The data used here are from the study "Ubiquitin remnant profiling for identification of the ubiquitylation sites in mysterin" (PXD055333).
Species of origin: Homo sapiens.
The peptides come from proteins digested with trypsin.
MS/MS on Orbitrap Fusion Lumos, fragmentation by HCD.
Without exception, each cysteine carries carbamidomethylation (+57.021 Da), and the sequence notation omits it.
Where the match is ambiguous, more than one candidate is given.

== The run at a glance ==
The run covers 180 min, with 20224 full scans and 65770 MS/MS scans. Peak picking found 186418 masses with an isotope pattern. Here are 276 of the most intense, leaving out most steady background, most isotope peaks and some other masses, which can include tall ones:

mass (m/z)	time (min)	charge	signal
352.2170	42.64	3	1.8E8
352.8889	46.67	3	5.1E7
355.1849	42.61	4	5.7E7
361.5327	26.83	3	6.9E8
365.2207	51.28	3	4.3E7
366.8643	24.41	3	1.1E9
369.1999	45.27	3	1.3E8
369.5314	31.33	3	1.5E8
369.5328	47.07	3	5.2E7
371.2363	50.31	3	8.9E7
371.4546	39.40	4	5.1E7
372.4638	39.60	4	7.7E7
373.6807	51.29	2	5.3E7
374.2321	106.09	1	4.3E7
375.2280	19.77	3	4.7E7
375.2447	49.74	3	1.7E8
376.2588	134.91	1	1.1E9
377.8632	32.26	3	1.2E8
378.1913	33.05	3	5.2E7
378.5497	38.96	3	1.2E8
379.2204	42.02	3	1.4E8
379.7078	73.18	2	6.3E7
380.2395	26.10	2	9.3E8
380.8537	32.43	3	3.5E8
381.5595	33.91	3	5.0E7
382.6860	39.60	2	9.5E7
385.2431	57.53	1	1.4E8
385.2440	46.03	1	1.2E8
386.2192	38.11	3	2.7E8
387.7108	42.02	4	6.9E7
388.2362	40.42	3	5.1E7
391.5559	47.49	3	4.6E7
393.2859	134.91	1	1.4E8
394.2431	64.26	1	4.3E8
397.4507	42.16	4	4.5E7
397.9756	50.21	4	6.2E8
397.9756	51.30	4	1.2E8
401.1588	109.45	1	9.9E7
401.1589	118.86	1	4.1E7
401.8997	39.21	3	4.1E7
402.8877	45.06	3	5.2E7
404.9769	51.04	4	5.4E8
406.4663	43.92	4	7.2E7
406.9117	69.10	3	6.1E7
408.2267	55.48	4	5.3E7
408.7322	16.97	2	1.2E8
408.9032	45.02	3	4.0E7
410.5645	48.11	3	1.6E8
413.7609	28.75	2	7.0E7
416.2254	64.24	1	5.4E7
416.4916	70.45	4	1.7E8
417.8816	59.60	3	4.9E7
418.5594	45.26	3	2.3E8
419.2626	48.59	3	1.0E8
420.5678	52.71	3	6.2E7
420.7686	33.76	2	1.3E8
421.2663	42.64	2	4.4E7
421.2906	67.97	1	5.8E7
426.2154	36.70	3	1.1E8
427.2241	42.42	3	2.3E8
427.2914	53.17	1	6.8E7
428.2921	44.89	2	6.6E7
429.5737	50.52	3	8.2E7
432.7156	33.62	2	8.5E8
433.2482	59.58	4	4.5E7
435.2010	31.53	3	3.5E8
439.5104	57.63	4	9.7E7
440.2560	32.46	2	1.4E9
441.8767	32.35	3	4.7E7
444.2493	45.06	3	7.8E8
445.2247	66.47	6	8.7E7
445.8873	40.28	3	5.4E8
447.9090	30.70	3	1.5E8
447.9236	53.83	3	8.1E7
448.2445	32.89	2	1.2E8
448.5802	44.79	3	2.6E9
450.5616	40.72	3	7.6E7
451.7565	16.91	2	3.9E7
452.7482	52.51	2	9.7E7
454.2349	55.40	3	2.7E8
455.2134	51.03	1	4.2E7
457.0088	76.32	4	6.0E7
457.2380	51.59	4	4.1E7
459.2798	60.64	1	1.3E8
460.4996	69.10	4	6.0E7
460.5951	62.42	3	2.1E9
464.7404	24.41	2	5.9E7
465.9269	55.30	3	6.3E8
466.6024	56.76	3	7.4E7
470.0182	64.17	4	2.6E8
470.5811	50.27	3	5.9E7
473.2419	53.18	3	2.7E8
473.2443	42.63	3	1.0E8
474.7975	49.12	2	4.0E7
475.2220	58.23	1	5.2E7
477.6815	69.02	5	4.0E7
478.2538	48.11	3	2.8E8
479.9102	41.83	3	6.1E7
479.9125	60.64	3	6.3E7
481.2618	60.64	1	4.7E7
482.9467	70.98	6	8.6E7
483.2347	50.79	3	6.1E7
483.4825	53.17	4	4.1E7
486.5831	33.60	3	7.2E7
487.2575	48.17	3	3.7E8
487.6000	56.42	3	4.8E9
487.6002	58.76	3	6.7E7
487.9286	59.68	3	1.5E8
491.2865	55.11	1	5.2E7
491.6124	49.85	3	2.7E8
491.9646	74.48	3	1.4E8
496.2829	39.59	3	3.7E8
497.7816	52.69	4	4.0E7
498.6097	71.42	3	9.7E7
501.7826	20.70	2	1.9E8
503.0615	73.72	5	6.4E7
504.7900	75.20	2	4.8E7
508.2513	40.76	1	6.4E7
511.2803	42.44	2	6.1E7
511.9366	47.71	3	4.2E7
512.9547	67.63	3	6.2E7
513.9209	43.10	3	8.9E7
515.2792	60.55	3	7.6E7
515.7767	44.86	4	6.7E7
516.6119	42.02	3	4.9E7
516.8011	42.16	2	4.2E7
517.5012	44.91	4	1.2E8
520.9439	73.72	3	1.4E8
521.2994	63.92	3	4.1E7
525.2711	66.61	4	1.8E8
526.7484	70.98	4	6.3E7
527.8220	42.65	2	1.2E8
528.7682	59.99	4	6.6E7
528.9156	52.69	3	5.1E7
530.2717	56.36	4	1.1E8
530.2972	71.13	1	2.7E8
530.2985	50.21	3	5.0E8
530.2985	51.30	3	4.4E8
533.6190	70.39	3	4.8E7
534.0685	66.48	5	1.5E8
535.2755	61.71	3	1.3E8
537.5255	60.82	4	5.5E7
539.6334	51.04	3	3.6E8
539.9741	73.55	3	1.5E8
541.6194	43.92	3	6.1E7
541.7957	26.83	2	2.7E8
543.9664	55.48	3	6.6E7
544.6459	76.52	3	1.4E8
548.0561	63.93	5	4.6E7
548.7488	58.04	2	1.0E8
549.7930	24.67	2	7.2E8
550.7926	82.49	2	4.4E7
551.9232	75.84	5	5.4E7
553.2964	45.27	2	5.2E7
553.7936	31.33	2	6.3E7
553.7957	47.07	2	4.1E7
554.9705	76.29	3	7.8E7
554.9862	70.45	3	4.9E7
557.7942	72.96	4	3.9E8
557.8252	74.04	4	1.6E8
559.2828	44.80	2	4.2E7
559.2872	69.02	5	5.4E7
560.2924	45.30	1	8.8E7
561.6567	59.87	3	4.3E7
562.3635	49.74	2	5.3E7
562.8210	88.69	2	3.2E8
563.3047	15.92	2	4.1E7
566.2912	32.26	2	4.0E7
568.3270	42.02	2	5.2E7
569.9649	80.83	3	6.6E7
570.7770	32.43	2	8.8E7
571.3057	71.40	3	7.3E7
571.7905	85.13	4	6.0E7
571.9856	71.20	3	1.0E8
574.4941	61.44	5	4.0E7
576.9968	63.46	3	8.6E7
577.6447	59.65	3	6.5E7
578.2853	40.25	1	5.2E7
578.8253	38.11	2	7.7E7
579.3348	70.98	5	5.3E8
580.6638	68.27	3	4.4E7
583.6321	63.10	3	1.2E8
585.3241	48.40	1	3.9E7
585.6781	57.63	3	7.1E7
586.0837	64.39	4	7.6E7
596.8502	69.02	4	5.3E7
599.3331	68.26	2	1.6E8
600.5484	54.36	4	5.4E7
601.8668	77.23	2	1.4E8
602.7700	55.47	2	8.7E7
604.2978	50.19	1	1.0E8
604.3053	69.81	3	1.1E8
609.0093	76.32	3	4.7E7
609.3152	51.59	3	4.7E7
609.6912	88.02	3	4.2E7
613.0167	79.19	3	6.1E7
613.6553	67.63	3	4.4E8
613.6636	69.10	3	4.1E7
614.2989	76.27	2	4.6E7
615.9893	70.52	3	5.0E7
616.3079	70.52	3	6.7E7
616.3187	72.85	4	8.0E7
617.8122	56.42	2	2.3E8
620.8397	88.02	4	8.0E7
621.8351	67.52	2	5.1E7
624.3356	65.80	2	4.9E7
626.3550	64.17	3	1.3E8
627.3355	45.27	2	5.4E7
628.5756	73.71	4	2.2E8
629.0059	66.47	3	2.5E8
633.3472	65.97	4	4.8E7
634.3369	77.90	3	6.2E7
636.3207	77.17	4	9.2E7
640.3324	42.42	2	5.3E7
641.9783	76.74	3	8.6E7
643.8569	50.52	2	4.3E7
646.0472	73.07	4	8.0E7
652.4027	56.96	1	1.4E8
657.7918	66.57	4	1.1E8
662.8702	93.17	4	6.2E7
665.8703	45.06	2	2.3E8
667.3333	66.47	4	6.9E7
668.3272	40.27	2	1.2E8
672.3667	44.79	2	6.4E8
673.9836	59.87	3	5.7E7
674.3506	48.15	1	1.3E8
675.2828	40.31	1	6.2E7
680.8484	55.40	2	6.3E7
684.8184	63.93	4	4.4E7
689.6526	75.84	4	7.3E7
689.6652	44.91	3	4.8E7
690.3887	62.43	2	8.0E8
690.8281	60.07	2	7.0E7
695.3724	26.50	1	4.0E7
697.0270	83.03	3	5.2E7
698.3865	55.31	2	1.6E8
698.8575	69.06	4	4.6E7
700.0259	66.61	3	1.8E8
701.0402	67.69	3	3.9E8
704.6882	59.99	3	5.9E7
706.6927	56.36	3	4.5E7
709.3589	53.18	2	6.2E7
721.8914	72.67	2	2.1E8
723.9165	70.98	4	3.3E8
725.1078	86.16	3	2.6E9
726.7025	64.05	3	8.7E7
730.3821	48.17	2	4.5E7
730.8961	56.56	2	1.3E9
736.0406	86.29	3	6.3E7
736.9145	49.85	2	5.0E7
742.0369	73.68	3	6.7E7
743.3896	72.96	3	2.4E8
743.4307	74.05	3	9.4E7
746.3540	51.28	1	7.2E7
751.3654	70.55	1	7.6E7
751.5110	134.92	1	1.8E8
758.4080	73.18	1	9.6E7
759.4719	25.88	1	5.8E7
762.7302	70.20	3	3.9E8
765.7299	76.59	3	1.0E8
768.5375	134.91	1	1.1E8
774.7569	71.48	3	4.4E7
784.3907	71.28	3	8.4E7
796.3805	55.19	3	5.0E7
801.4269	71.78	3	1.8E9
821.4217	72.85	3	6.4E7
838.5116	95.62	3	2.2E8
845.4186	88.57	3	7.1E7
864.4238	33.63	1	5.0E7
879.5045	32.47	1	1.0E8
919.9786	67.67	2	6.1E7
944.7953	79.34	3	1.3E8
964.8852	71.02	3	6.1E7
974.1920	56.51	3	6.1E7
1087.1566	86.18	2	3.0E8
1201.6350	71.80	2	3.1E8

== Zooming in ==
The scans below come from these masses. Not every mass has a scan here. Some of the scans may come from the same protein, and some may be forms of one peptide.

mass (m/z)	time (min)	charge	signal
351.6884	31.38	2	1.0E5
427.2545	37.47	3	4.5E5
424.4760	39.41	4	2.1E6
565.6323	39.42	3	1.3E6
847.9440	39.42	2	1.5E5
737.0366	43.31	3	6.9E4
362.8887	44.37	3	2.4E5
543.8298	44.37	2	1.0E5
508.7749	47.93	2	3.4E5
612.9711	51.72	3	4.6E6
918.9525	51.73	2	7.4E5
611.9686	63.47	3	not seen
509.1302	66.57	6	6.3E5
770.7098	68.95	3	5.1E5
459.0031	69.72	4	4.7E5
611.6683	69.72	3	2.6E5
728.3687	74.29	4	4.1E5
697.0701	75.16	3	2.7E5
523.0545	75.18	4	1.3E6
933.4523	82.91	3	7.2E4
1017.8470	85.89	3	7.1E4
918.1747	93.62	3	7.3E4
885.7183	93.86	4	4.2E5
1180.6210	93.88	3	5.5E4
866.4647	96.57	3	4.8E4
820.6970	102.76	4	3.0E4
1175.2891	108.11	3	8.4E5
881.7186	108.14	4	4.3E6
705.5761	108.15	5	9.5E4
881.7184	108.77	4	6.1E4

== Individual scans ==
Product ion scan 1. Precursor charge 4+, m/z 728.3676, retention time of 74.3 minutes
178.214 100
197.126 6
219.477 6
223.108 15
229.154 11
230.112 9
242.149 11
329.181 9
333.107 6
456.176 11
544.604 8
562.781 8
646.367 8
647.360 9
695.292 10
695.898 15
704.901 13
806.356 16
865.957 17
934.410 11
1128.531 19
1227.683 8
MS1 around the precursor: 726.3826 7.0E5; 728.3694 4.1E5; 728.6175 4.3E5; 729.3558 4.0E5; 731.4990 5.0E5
Putative peptide: LQFK[+114.0429]DHIVLTVLPDQDQSDEAQEK
How sure: 0.60
Competing matches: other [0.40]
Source protein: Ribosomal oxygenase 2 (RIOX2, Q8IUF8), if the peptide is right
Explained peaks:
  242.149 b2
  456.176 internal PDQD
  646.367 b10-H2O²⁺
  695.292 y12²⁺
  695.898 b11-H2O²⁺
  704.901 b11²⁺
  806.356 y7
  934.410 y8

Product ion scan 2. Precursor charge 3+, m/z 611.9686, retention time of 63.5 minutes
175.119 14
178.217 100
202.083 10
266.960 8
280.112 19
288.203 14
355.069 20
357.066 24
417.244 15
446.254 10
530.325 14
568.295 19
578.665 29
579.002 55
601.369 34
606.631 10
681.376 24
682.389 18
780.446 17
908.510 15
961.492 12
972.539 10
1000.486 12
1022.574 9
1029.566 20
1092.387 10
Putative peptide: SNQTMGWGEK[+114.0429]AIEIR
How sure: 0.99
Source protein: Mitogen-activated protein kinase kinase kinase kinase 4 (MAP4K4, O95819)
Explained peaks:
  175.119 y1
  202.083 b2
  288.203 y2
  417.244 y3
  530.325 y4
  601.369 y5
  972.539 y7
  1029.566 y8

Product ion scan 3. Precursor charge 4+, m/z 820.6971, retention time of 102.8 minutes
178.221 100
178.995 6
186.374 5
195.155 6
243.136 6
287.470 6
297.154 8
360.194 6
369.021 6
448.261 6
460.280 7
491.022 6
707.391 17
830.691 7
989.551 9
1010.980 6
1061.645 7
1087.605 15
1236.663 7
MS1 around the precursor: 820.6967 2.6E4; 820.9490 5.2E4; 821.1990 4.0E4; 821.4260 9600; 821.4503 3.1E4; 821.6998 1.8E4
Putative peptide: LEVAAAPGTPAQPVAMSLSADK[+114.0429]FQVLLAELK
How sure: 0.50
Competing matches: LEVAAAPGTPAQPVAMSLSADKFQVLLAELK[+114.0429] [0.10]; other [0.40]
Localization is not certain.
Source protein: COMM domain-containing protein 4 (COMMD4, Q9H0A8), if the peptide is right
Explained peaks for the first candidate:
  243.136 b2
  460.280 y4
  989.551 y17²⁺
  1087.605 y19²⁺

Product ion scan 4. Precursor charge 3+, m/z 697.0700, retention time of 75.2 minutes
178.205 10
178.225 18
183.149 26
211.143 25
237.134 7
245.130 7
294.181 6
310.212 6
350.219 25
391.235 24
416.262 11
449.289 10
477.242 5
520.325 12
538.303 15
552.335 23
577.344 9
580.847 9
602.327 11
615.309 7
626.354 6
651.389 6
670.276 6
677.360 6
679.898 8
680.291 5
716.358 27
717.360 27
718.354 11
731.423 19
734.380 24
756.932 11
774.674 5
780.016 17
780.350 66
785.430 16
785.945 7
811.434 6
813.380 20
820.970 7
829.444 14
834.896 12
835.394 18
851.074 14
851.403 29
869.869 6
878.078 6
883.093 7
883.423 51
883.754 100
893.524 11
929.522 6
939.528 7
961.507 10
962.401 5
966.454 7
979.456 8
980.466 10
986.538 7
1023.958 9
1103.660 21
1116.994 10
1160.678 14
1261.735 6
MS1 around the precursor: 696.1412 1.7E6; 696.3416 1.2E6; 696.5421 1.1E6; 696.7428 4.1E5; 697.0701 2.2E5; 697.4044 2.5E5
Putative peptide: LVHVAGPGPTGPIK[+114.0429]IFPFK
How sure: 0.99
Source protein: Serine/threonine-protein kinase 11-interacting protein (STK11IP, Q8N1F8)
Explained peaks:
  294.181 y2
  350.219 b3
  391.235 y3
  449.289 b4
  520.325 b5
  538.303 y4
  552.335 y8²⁺
  577.344 b6
  580.847 y9²⁺
  626.354 y17³⁺
  651.389 y5
  679.898 y11²⁺
  731.423 b8
  756.932 y13²⁺
  820.970 y15²⁺
  893.524 y6
  929.522 b10
  986.538 b11
  1103.660 y8
  1160.678 y9
  1261.735 y10

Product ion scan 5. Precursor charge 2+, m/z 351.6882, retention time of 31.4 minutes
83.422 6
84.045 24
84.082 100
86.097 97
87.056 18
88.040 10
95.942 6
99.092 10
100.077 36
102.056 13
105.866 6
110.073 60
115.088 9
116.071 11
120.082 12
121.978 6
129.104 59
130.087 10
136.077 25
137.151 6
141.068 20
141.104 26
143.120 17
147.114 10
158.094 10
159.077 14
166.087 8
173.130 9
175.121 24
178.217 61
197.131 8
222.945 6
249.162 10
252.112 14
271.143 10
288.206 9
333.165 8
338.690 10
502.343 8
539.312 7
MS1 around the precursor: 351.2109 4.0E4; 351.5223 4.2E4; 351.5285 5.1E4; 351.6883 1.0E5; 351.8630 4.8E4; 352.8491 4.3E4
Putative peptide: no peptide assigned

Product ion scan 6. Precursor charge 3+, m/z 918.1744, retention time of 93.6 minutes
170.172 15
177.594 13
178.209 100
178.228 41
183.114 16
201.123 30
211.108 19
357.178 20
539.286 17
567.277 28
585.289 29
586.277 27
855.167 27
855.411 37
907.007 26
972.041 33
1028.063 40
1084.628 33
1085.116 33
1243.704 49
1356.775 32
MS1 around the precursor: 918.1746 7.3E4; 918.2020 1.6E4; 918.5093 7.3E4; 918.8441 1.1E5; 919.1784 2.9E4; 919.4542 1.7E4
Putative peptide: EVENLILENTQLLETKNALNIVK[+114.0429]
How sure: 0.45
Competing matches: EVENLILENTQLLETK[+114.0429]NALNIVK [0.10]; other [0.45]
Localization is not certain.
Source protein: C-Jun-amino-terminal kinase-interacting protein 4 (SPAG9, O60271), if the peptide is right
Explained peaks for the first candidate:
  201.123 a2
  211.108 b2-H2O
  357.178 internal ENL
  567.277 b5-H2O
  585.289 b5
  907.007 y15²⁺
  1028.063 y17²⁺
  1084.628 y18²⁺
  1243.704 y10
  1356.775 y11

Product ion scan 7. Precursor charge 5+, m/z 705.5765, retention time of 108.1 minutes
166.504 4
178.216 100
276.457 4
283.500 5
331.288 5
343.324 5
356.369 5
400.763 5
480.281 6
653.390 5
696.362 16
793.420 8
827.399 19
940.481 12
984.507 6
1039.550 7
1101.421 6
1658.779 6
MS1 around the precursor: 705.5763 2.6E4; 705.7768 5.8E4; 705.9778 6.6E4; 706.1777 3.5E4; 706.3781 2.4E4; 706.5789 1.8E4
Putative peptide: SK[+114.0429]PIIAEPEIHGAQPLDGVTGFLVLMSEGLYK
How sure: 0.90
Source protein: TGF-beta-activated kinase 1 and MAP3K7-binding protein 1 (TAB1, Q15750)
Explained peaks:
  480.281 y4
  653.390 b5
  696.362 y6
  793.420 b14²⁺
  827.399 y7
  940.481 y8
  984.507 b18²⁺
  1039.550 y9

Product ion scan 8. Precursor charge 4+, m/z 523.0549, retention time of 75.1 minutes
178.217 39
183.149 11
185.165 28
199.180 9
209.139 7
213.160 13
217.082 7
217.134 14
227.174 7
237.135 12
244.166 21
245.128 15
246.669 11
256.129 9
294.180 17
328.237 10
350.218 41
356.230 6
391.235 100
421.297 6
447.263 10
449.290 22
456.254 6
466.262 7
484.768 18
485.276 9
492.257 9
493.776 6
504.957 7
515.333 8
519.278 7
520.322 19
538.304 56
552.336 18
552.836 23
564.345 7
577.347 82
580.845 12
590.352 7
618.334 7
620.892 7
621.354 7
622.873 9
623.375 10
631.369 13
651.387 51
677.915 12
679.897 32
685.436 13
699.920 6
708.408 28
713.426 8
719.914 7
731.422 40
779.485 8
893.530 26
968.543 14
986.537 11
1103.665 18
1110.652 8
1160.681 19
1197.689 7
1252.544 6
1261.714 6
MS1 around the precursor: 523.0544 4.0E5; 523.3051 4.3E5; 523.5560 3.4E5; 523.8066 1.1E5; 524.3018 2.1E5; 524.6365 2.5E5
The same neutral mass as scan 4, at another charge and at about the same time. The peaks in common include that scan's y4, y5, y6, y8, y8²⁺, y9, y9²⁺ and y11²⁺.
Putative peptide: LVHVAGPGPTGPIK[+114.0429]IFPFK
How sure: 0.99
Source protein: Serine/threonine-protein kinase 11-interacting protein (STK11IP, Q8N1F8)
Explained peaks:
  185.165 a2
  209.139 internal VH-CO
  213.160 b2
  217.134 internal FP-CO
  237.135 internal VH
  245.128 internal FP
  256.129 internal GPT
  294.180 y2
  328.237 internal IK[+114.0429]-CO
  350.218 b3
  356.230 internal IK[+114.0429]
  391.235 y3
  447.263 y6²⁺
  449.290 b4
  456.254 b10-H2O²⁺
  484.768 b11-H2O²⁺
  493.776 b11²⁺
  504.957 y13³⁺
  520.322 b5
  538.304 y4
  552.336 y8²⁺
  552.836 y8²⁺ 13C
  577.347 b6
  580.845 y9²⁺
  631.369 y10²⁺
  651.387 y5
  679.897 y11²⁺
  708.408 y12²⁺
  719.914 b14²⁺
  731.422 b8
  893.530 y6
  968.543 b11-H2O
  986.537 b11
  1103.665 y8
  1160.681 y9

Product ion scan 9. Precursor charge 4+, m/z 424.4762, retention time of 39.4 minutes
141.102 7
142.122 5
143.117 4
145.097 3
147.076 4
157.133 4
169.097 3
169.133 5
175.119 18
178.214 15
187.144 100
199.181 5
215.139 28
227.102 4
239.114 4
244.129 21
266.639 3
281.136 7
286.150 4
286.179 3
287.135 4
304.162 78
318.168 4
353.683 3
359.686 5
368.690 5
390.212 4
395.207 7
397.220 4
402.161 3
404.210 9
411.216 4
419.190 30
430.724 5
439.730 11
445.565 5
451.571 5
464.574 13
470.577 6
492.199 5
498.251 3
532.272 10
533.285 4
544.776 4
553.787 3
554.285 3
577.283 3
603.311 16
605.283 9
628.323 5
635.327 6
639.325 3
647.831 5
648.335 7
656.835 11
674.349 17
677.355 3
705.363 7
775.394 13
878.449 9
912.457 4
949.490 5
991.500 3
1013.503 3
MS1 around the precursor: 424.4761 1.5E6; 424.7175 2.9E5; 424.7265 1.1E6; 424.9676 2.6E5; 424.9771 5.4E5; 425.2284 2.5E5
Putative peptide: TIAPGK[+114.0429]THTAAIDER
How sure: 0.99
Source protein: Serine/threonine-protein kinase Nek9 (NEK9, Q8TD19)
Explained peaks:
  141.102 internal AP-CO
  169.097 internal AP
  175.119 y1
  187.144 a2
  215.139 b2
  239.114 internal TH
  244.129 internal TAA
  266.639 y4²⁺
  286.150 y2-H2O
  286.179 b3
  287.135 y2-NH3
  304.162 y2
  397.220 internal PGK[+114.0429]
  402.161 y3-NH3
  419.190 y3
  464.574 b13³⁺
  470.577 y12³⁺
  498.251 y9-H2O²⁺
  532.272 y4
  603.311 y5
  628.323 y10²⁺
  635.327 internal PGK[+114.0429]TH
  647.831 y11-H2O²⁺
  648.335 y11-H2O²⁺ 13C
  656.835 y11²⁺
  674.349 y6
  705.363 y12²⁺
  775.394 y7
  912.457 y8
  1013.503 y9

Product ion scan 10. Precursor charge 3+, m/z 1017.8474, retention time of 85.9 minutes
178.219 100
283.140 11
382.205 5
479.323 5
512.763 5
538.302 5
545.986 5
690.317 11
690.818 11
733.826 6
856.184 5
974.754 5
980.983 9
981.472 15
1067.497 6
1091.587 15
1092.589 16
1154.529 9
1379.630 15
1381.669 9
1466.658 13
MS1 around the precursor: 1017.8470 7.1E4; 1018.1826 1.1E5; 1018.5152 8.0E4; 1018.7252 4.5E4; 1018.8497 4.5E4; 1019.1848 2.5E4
Putative peptide: DAVK[+114.0429]FFVAVPGQVISPQSSSSGTDLTGDK
How sure: 0.60
Competing matches: other [0.40]
Source protein: C-Jun-amino-terminal kinase-interacting protein 4 (SPAG9, O60271), if the peptide is right
Explained peaks:
  283.140 internal PGQ
  690.317 y14²⁺
  690.818 y14²⁺ 13C
  733.826 y15²⁺
  980.983 y20²⁺
  1067.497 y11
  1091.587 b9
  1092.589 b9 13C
  1154.529 y12
  1379.630 y14
  1466.658 y15

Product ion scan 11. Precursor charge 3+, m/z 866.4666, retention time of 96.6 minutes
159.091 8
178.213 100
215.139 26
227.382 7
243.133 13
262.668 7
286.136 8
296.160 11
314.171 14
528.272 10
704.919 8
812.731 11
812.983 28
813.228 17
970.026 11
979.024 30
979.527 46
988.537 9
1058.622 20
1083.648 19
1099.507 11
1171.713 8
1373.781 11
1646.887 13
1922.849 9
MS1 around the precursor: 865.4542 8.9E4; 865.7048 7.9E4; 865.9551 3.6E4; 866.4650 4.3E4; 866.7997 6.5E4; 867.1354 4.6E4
Putative peptide: EIAIDVPNVSWSDIGGLESIK[+114.0429]LK
How sure: 0.85
Competing matches: EIAIDVPNVSWSDIGGLESIKLK[+114.0429] [0.05]
Localization is not certain.
Source protein: ATPase family gene 2 protein homolog A (AFG2A, Q8NB90)
Explained peaks for the first candidate:
  159.091 Imm-W
  215.139 a2
  243.133 b2
  296.160 b3-H2O
  314.171 b3
  970.026 y17-H2O²⁺
  979.024 y17²⁺
  979.527 y17²⁺ 13C
  1058.622 y9
  1171.713 y10
  1373.781 y12
  1646.887 y14

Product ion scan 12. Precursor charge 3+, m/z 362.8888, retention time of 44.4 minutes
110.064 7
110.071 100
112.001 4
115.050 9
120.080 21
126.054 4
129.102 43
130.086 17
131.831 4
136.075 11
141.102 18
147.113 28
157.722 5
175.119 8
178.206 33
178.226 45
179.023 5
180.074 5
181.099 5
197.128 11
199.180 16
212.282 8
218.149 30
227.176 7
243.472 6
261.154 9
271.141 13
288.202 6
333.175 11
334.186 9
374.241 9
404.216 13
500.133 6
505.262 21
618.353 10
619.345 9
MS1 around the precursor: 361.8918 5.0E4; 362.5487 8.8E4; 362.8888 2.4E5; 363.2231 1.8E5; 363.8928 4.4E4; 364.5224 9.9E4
Putative peptide: ILK[+114.0429]LTADAK
How sure: 0.99
Source protein: COMM domain-containing protein 4 (COMMD4, Q9H0A8)
Explained peaks:
  129.102 y1-H2O
  130.086 y1-NH3
  147.113 y1
  199.180 a2
  218.149 y2
  227.176 b2
  333.175 y3
  404.216 y4
  505.262 y5
  618.353 y6

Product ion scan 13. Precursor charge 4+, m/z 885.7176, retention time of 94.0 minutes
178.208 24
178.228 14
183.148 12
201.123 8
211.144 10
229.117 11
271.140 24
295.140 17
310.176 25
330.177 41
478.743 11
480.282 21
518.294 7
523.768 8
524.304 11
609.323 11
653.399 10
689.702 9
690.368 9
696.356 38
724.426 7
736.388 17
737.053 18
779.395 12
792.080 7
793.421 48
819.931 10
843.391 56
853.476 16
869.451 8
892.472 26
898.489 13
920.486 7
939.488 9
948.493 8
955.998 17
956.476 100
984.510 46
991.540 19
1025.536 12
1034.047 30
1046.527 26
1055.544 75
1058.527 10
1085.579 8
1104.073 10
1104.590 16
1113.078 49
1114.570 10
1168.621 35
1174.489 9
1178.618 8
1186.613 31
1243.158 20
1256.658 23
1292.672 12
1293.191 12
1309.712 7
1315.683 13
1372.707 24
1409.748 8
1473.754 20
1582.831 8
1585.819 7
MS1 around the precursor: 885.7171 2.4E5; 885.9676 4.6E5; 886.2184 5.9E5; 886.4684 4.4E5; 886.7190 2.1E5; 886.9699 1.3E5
Compared with scan 7, this peptide measures about 16.00 Da heavier. Recurring here: scan 7's b5, b14²⁺, b18²⁺, y4 and y6. Shifted by that mass: scan 7's y7 to 843.391, y8 to 956.476, y9 to 1055.544.
Putative peptide: SK[+114.0429]PIIAEPEIHGAQPLDGVTGFLVLM[+15.9949]SEGLYK
How sure: 0.99
Source protein: TGF-beta-activated kinase 1 and MAP3K7-binding protein 1 (TAB1, Q15750)
Explained peaks:
  183.148 internal PI-CO
  201.123 internal VT
  211.144 internal PI
  229.117 internal LD
  310.176 y2
  330.177 b2
  478.743 y8²⁺
  480.282 y4
  524.304 internal PIIAE
  609.323 y5
  653.399 b5
  689.702 b19³⁺
  696.356 y6
  724.426 b6
  779.395 y7-CH4SO
  793.421 b14²⁺
  843.391 y7
  853.476 b7
  892.472 y8-CH4SO
  898.489 b16²⁺
  920.486 y17-H2O²⁺
  939.488 y26³⁺
  955.998 b17²⁺
  956.476 y8
  984.510 b18²⁺
  991.540 y9-CH4SO
  1025.536 b19-NH3²⁺
  1034.047 b19²⁺
  1055.544 y9
  1104.073 b21-H2O²⁺
  1113.078 b21²⁺
  1168.621 y10
  1186.613 b22²⁺
  1243.158 b23²⁺
  1315.683 y11
  1372.707 y12
  1473.754 y13
  1585.819 b14

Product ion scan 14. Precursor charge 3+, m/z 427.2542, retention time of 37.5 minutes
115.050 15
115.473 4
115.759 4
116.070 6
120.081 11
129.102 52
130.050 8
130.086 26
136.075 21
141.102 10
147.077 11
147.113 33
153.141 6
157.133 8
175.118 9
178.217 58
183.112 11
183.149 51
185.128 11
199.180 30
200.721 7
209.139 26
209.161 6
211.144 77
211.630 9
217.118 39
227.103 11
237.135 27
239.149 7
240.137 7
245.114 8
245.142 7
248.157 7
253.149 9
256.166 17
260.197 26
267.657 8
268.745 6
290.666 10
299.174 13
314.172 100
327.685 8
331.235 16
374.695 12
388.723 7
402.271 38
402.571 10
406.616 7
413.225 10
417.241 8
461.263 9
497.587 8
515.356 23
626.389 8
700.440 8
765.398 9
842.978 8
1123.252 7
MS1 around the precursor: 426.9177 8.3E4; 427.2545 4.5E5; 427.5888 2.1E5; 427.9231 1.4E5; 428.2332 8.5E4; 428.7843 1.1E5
Putative peptide: HVK[+114.0429]TGQLAAIK
How sure: 0.99
Source protein: Mitogen-activated protein kinase kinase kinase kinase 4 (MAP4K4, O95819) (or a close relative)
Explained peaks:
  129.102 y1-H2O
  130.086 y1-NH3
  147.113 y1
  209.139 a2
  237.135 b2
  240.137 b3²⁺
  256.166 internal LAA
  260.197 y2
  290.666 b4²⁺
  299.174 internal GQL
  331.235 y3
  374.695 b6-NH3²⁺
  402.271 y4
  461.263 b3-H2O
  515.356 y5
  626.389 y6-NH3
  700.440 y7
  765.398 b6

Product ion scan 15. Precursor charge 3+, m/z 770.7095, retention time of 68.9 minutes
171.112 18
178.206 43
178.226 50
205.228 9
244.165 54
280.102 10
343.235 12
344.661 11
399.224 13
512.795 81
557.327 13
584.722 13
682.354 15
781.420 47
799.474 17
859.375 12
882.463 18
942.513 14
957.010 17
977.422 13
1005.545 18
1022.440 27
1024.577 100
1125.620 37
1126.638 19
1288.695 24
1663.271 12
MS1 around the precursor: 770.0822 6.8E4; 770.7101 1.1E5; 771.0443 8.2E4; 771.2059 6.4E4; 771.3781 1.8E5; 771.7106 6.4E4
Putative peptide: LGLDSEEDYYTPQK[+114.0429]VDVPK
How sure: 0.99
Source protein: Serine/threonine-protein kinase Nek9 (NEK9, Q8TD19)
Explained peaks:
  171.112 b2
  244.165 y2
  343.235 y3
  399.224 b4
  512.795 y8²⁺
  557.327 y5
  682.354 internal PQK[+114.0429]VD
  781.420 internal PQK[+114.0429]VDV
  799.474 y6
  859.375 b8
  1022.440 b9
  1024.577 y8
  1125.620 y9
  1288.695 y10

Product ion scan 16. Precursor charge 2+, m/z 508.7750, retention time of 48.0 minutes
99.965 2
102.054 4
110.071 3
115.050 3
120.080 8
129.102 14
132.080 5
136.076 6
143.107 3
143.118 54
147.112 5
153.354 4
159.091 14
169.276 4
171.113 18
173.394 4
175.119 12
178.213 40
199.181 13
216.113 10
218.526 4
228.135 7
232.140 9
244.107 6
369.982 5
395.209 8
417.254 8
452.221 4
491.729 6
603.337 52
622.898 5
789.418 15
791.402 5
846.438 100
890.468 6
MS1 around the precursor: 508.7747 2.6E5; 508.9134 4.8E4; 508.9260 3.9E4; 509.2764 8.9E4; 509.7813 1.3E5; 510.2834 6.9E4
Putative peptide: AVGWWK[+114.0429]R
How sure: 0.99
Source protein: ADP-ribosylation factor-like protein 6-interacting protein 1 (ARL6IP1, Q15041)
Explained peaks:
  143.118 a2
  159.091 Imm-W
  171.113 b2
  175.119 y1
  216.113 internal GW-CO
  228.135 b3
  244.107 internal GW
  395.209 y4²⁺
  417.254 y2
  603.337 y3
  789.418 y4
  846.438 y5

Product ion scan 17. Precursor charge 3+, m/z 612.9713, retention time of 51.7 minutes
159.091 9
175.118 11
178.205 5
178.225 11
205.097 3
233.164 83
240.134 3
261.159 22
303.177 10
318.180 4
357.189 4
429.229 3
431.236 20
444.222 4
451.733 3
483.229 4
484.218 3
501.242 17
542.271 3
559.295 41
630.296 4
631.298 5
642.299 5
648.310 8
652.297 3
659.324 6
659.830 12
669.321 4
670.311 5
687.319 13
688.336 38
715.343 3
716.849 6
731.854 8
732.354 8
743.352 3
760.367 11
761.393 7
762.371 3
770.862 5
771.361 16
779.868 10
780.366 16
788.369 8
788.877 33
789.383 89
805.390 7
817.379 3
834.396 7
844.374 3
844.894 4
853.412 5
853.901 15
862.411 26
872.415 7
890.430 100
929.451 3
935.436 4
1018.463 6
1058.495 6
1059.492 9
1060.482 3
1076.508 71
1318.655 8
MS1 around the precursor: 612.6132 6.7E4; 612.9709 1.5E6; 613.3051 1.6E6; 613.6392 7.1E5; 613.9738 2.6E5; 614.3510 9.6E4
Putative peptide: IFGSNK[+114.0429]WTTEQQQR
How sure: 0.99
Source protein: ADP-ribosylation factor-like protein 6-interacting protein 1 (ARL6IP1, Q15041)
Explained peaks:
  159.091 Imm-W
  175.118 y1
  205.097 internal FG
  233.164 a2
  261.159 b2
  303.177 y2
  318.180 b3
  357.189 internal NK[+114.0429]
  431.236 y3
  444.222 internal SNK[+114.0429]
  501.242 b5-H2O
  542.271 y4-NH3
  559.295 y4
  630.296 internal SNK[+114.0429]W
  631.298 b10-NH3²⁺
  659.830 y9²⁺
  688.336 y5
  716.849 y10²⁺
  760.367 y11²⁺
  761.393 b6
  779.868 y12-H2O²⁺
  780.366 y12-NH3²⁺
  788.877 y12²⁺
  789.383 y6
  853.412 y13-H2O²⁺
  853.901 y13-NH3²⁺
  862.411 y13²⁺
  872.415 y7-H2O
  890.430 y7
  1058.495 y8-H2O
  1059.492 y8-NH3
  1076.508 y8
  1318.655 y9

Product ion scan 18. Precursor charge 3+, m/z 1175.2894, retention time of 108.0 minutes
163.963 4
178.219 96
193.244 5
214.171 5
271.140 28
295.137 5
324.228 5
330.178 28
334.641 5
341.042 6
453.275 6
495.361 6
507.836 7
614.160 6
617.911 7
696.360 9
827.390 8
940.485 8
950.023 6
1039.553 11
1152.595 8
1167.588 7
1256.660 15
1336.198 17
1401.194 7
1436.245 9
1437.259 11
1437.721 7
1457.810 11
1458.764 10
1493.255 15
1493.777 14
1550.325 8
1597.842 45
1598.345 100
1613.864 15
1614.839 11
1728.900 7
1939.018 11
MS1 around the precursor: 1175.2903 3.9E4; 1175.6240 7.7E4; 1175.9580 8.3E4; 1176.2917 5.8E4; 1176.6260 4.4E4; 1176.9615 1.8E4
Same neutral mass as scan 7, at another charge and at about the same time. The peaks in common include scan 7's y6, y7, y8 and y9.
Putative peptide: SK[+114.0429]PIIAEPEIHGAQPLDGVTGFLVLMSEGLYK
How sure: 0.90
Source protein: TGF-beta-activated kinase 1 and MAP3K7-binding protein 1 (TAB1, Q15750)
Explained peaks:
  324.228 internal PII
  330.178 b2
  696.360 y6
  827.390 y7
  940.485 y8
  1039.553 y9
  1336.198 y25²⁺
  1436.245 y27²⁺
  1597.842 y30²⁺
  1598.345 y30²⁺ 13C
  1613.864 y15
  1728.900 y16
  1939.018 y18

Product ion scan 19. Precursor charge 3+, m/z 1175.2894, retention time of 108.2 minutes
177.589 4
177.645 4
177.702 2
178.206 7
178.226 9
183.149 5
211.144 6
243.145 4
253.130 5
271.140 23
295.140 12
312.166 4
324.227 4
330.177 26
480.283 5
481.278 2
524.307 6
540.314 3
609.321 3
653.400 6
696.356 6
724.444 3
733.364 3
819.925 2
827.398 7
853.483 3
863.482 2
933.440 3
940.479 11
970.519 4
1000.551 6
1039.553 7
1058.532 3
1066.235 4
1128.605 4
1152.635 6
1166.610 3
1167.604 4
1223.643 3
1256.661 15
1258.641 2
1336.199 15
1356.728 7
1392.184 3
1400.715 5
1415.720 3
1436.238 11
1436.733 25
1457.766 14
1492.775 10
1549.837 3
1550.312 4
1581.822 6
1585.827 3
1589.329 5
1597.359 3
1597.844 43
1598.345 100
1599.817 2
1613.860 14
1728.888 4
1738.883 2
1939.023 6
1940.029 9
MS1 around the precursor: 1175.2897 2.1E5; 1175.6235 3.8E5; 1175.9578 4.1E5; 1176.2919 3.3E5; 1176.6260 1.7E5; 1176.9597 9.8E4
The same precursor as scan 18 and at about the same time. The peaks in common include scan 18's y8, y9, y15, y16, y18, y25²⁺, y27²⁺ and y30²⁺.
Putative peptide: SK[+114.0429]PIIAEPEIHGAQPLDGVTGFLVLMSEGLYK
How sure: 0.99
Source protein: TGF-beta-activated kinase 1 and MAP3K7-binding protein 1 (TAB1, Q15750)
Explained peaks:
  183.149 internal PI-CO
  211.144 internal PI
  312.166 b2-H2O
  324.227 internal PII
  330.177 b2
  480.283 y4
  524.307 internal PIIAE
  540.314 b4
  609.321 y5
  653.400 b5
  696.356 y6
  724.444 b6
  827.398 y7
  853.483 b7
  940.479 y8
  1039.553 y9
  1152.635 y10
  1166.610 y22²⁺
  1336.199 y25²⁺
  1356.728 y12
  1392.184 y26-NH3²⁺
  1400.715 y26²⁺
  1436.238 y27²⁺
  1436.733 y27²⁺ 13C
  1457.766 b13
  1492.775 y28²⁺
  1585.827 b14
  1589.329 y30-NH3²⁺
  1597.844 y30²⁺
  1598.345 y30²⁺ 13C
  1613.860 y15
  1728.888 y16
  1939.023 y18
  1940.029 y18 13C

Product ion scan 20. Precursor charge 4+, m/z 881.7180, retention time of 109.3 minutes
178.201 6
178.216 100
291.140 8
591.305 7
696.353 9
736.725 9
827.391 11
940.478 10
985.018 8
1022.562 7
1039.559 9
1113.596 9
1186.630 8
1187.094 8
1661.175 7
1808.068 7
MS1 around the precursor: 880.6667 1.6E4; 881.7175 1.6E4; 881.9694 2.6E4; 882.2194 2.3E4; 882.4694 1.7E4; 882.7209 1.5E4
The same neutral mass as scan 7, at another charge. Recurring here: that scan's y6, y7, y8 and y9.
Putative peptide: SK[+114.0429]PIIAEPEIHGAQPLDGVTGFLVLMSEGLYK
How sure: 0.60
Competing matches: other [0.40]
Source protein: TGF-beta-activated kinase 1 and MAP3K7-binding protein 1 (TAB1, Q15750), if the peptide is right
Explained peaks:
  591.305 y5-H2O
  696.353 y6
  827.391 y7
  940.478 y8
  1039.559 y9
  1186.630 b22²⁺

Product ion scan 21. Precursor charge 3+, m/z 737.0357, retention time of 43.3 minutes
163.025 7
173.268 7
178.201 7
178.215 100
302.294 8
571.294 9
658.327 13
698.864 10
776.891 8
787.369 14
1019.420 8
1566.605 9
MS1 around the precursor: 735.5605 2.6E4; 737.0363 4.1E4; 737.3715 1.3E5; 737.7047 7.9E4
Putative peptide: TK[+114.0429]LHQLSGSDQLESTAHSR
How sure: 0.60
Competing matches: other [0.40]
Source protein: C-Jun-amino-terminal kinase-interacting protein 4 (SPAG9, O60271), if the peptide is right
Explained peaks:
  571.294 y5
  658.327 y6
  787.369 y7

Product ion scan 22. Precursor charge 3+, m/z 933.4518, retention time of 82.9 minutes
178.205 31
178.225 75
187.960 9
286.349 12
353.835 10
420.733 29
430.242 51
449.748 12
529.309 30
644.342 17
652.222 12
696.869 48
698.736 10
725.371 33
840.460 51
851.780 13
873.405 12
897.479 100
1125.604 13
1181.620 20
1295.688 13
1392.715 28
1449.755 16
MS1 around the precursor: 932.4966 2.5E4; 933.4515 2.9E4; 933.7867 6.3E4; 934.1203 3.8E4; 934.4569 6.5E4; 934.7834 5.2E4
Putative peptide: [+42.0106]-MEEK[+114.0429]YGGDVLAGPGGGGGLGPVDVPSAR
How sure: 0.90
Source protein: Proton-coupled zinc antiporter SLC30A5 (SLC30A5, Q8TAD4)
Explained peaks:
  420.733 y8²⁺
  430.242 y4
  529.309 y5
  644.342 y6
  696.869 y16²⁺
  725.371 y17²⁺
  840.460 y8
  897.479 y9
  1181.620 y13
  1295.688 y15
  1392.715 y16
  1449.755 y17

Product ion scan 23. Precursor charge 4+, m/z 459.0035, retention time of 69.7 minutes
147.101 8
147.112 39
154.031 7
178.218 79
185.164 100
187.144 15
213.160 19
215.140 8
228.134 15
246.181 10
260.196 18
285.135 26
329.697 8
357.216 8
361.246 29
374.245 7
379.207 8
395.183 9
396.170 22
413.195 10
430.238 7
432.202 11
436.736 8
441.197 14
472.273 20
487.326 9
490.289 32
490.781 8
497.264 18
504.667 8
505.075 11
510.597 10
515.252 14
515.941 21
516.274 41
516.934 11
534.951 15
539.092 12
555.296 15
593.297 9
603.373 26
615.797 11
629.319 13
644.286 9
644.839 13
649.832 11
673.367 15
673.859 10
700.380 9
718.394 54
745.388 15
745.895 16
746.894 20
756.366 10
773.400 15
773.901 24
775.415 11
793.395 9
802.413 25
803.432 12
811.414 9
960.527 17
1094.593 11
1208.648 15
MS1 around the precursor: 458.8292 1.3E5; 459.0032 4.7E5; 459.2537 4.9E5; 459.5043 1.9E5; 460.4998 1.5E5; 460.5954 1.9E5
Putative peptide: LVQFHFTK[+114.0429]DLETLK
How sure: 0.99
Source protein: Prostate tumor-overexpressed gene 1 protein (PTOV1, Q86YD1)
Explained peaks:
  147.112 y1
  185.164 a2
  213.160 b2
  260.196 y2
  361.246 y3
  413.195 internal QFH
  432.202 internal FHF
  472.273 y4-H2O
  490.289 y4
  603.373 y5
  673.367 y10²⁺
  700.380 y6-H2O
  718.394 y6
  746.894 y11²⁺
  802.413 y12-NH3²⁺
  960.527 y7
  1208.648 y9

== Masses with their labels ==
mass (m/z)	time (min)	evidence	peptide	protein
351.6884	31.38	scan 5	unknown	-
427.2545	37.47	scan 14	HVK[+114.0429]TGQLAAIK	MAP4K4 (or a close relative)
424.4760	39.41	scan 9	TIAPGK[+114.0429]THTAAIDER	NEK9
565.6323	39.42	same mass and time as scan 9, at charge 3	TIAPGK[+114.0429]THTAAIDER	NEK9
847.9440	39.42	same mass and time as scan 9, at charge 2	TIAPGK[+114.0429]THTAAIDER	NEK9
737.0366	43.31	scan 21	TK[+114.0429]LHQLSGSDQLESTAHSR (uncertain)	SPAG9, if the peptide is right
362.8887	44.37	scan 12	ILK[+114.0429]LTADAK	COMMD4
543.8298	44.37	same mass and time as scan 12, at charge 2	ILK[+114.0429]LTADAK	COMMD4
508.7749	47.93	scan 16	AVGWWK[+114.0429]R	ARL6IP1
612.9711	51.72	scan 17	IFGSNK[+114.0429]WTTEQQQR	ARL6IP1
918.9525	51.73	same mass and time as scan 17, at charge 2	IFGSNK[+114.0429]WTTEQQQR	ARL6IP1
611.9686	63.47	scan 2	SNQTMGWGEK[+114.0429]AIEIR	MAP4K4
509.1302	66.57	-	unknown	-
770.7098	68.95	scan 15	LGLDSEEDYYTPQK[+114.0429]VDVPK	NEK9
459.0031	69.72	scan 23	LVQFHFTK[+114.0429]DLETLK	PTOV1
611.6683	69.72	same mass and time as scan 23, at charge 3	LVQFHFTK[+114.0429]DLETLK	PTOV1
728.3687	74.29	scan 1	LQFK[+114.0429]DHIVLTVLPDQDQSDEAQEK (uncertain)	RIOX2, if the peptide is right
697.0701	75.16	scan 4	LVHVAGPGPTGPIK[+114.0429]IFPFK	STK11IP
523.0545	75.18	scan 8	LVHVAGPGPTGPIK[+114.0429]IFPFK	STK11IP
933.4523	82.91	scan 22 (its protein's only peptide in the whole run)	[+42.0106]-MEEK[+114.0429]YGGDVLAGPGGGGGLGPVDVPSAR	SLC30A5 (rests on one peptide)
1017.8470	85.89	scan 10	DAVK[+114.0429]FFVAVPGQVISPQSSSSGTDLTGDK (uncertain)	SPAG9, if the peptide is right
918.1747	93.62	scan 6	EVENLILENTQLLETKNALNIVK[+114.0429] (only a guess)	SPAG9, if the peptide is right
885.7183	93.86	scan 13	SK[+114.0429]PIIAEPEIHGAQPLDGVTGFLVLM[+15.9949]SEGLYK	TAB1
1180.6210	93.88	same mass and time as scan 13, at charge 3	SK[+114.0429]PIIAEPEIHGAQPLDGVTGFLVLM[+15.9949]SEGLYK	TAB1
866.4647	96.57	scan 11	EIAIDVPNVSWSDIGGLESIK[+114.0429]LK (site uncertain)	AFG2A
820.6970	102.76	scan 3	LEVAAAPGTPAQPVAMSLSADK[+114.0429]FQVLLAELK (uncertain)	COMMD4, if the peptide is right
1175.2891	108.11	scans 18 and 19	SK[+114.0429]PIIAEPEIHGAQPLDGVTGFLVLMSEGLYK	TAB1
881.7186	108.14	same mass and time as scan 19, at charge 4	SK[+114.0429]PIIAEPEIHGAQPLDGVTGFLVLMSEGLYK	TAB1
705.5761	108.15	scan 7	SK[+114.0429]PIIAEPEIHGAQPLDGVTGFLVLMSEGLYK	TAB1
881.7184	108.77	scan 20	SK[+114.0429]PIIAEPEIHGAQPLDGVTGFLVLMSEGLYK (uncertain)	TAB1, if the peptide is right

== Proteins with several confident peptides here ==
- Scans 2 and 14: 2 peptides of Mitogen-activated protein kinase kinase kinase kinase 4 (MAP4K4, O95819). These scans cover residues 44-54 and 1170-1184 of its 1239 residues. 1 of the peptides could also come from a close relative.
- Scans 9 and 15: 2 peptides of Serine/threonine-protein kinase Nek9 (NEK9, Q8TD19). These scans cover residues 512-530 and 601-615 of its 979 residues.
- Scans 16 and 17: 2 peptides of ADP-ribosylation factor-like protein 6-interacting protein 1 (ARL6IP1, Q15041). These scans cover residues 91-104 and 119-125 of its 203 residues.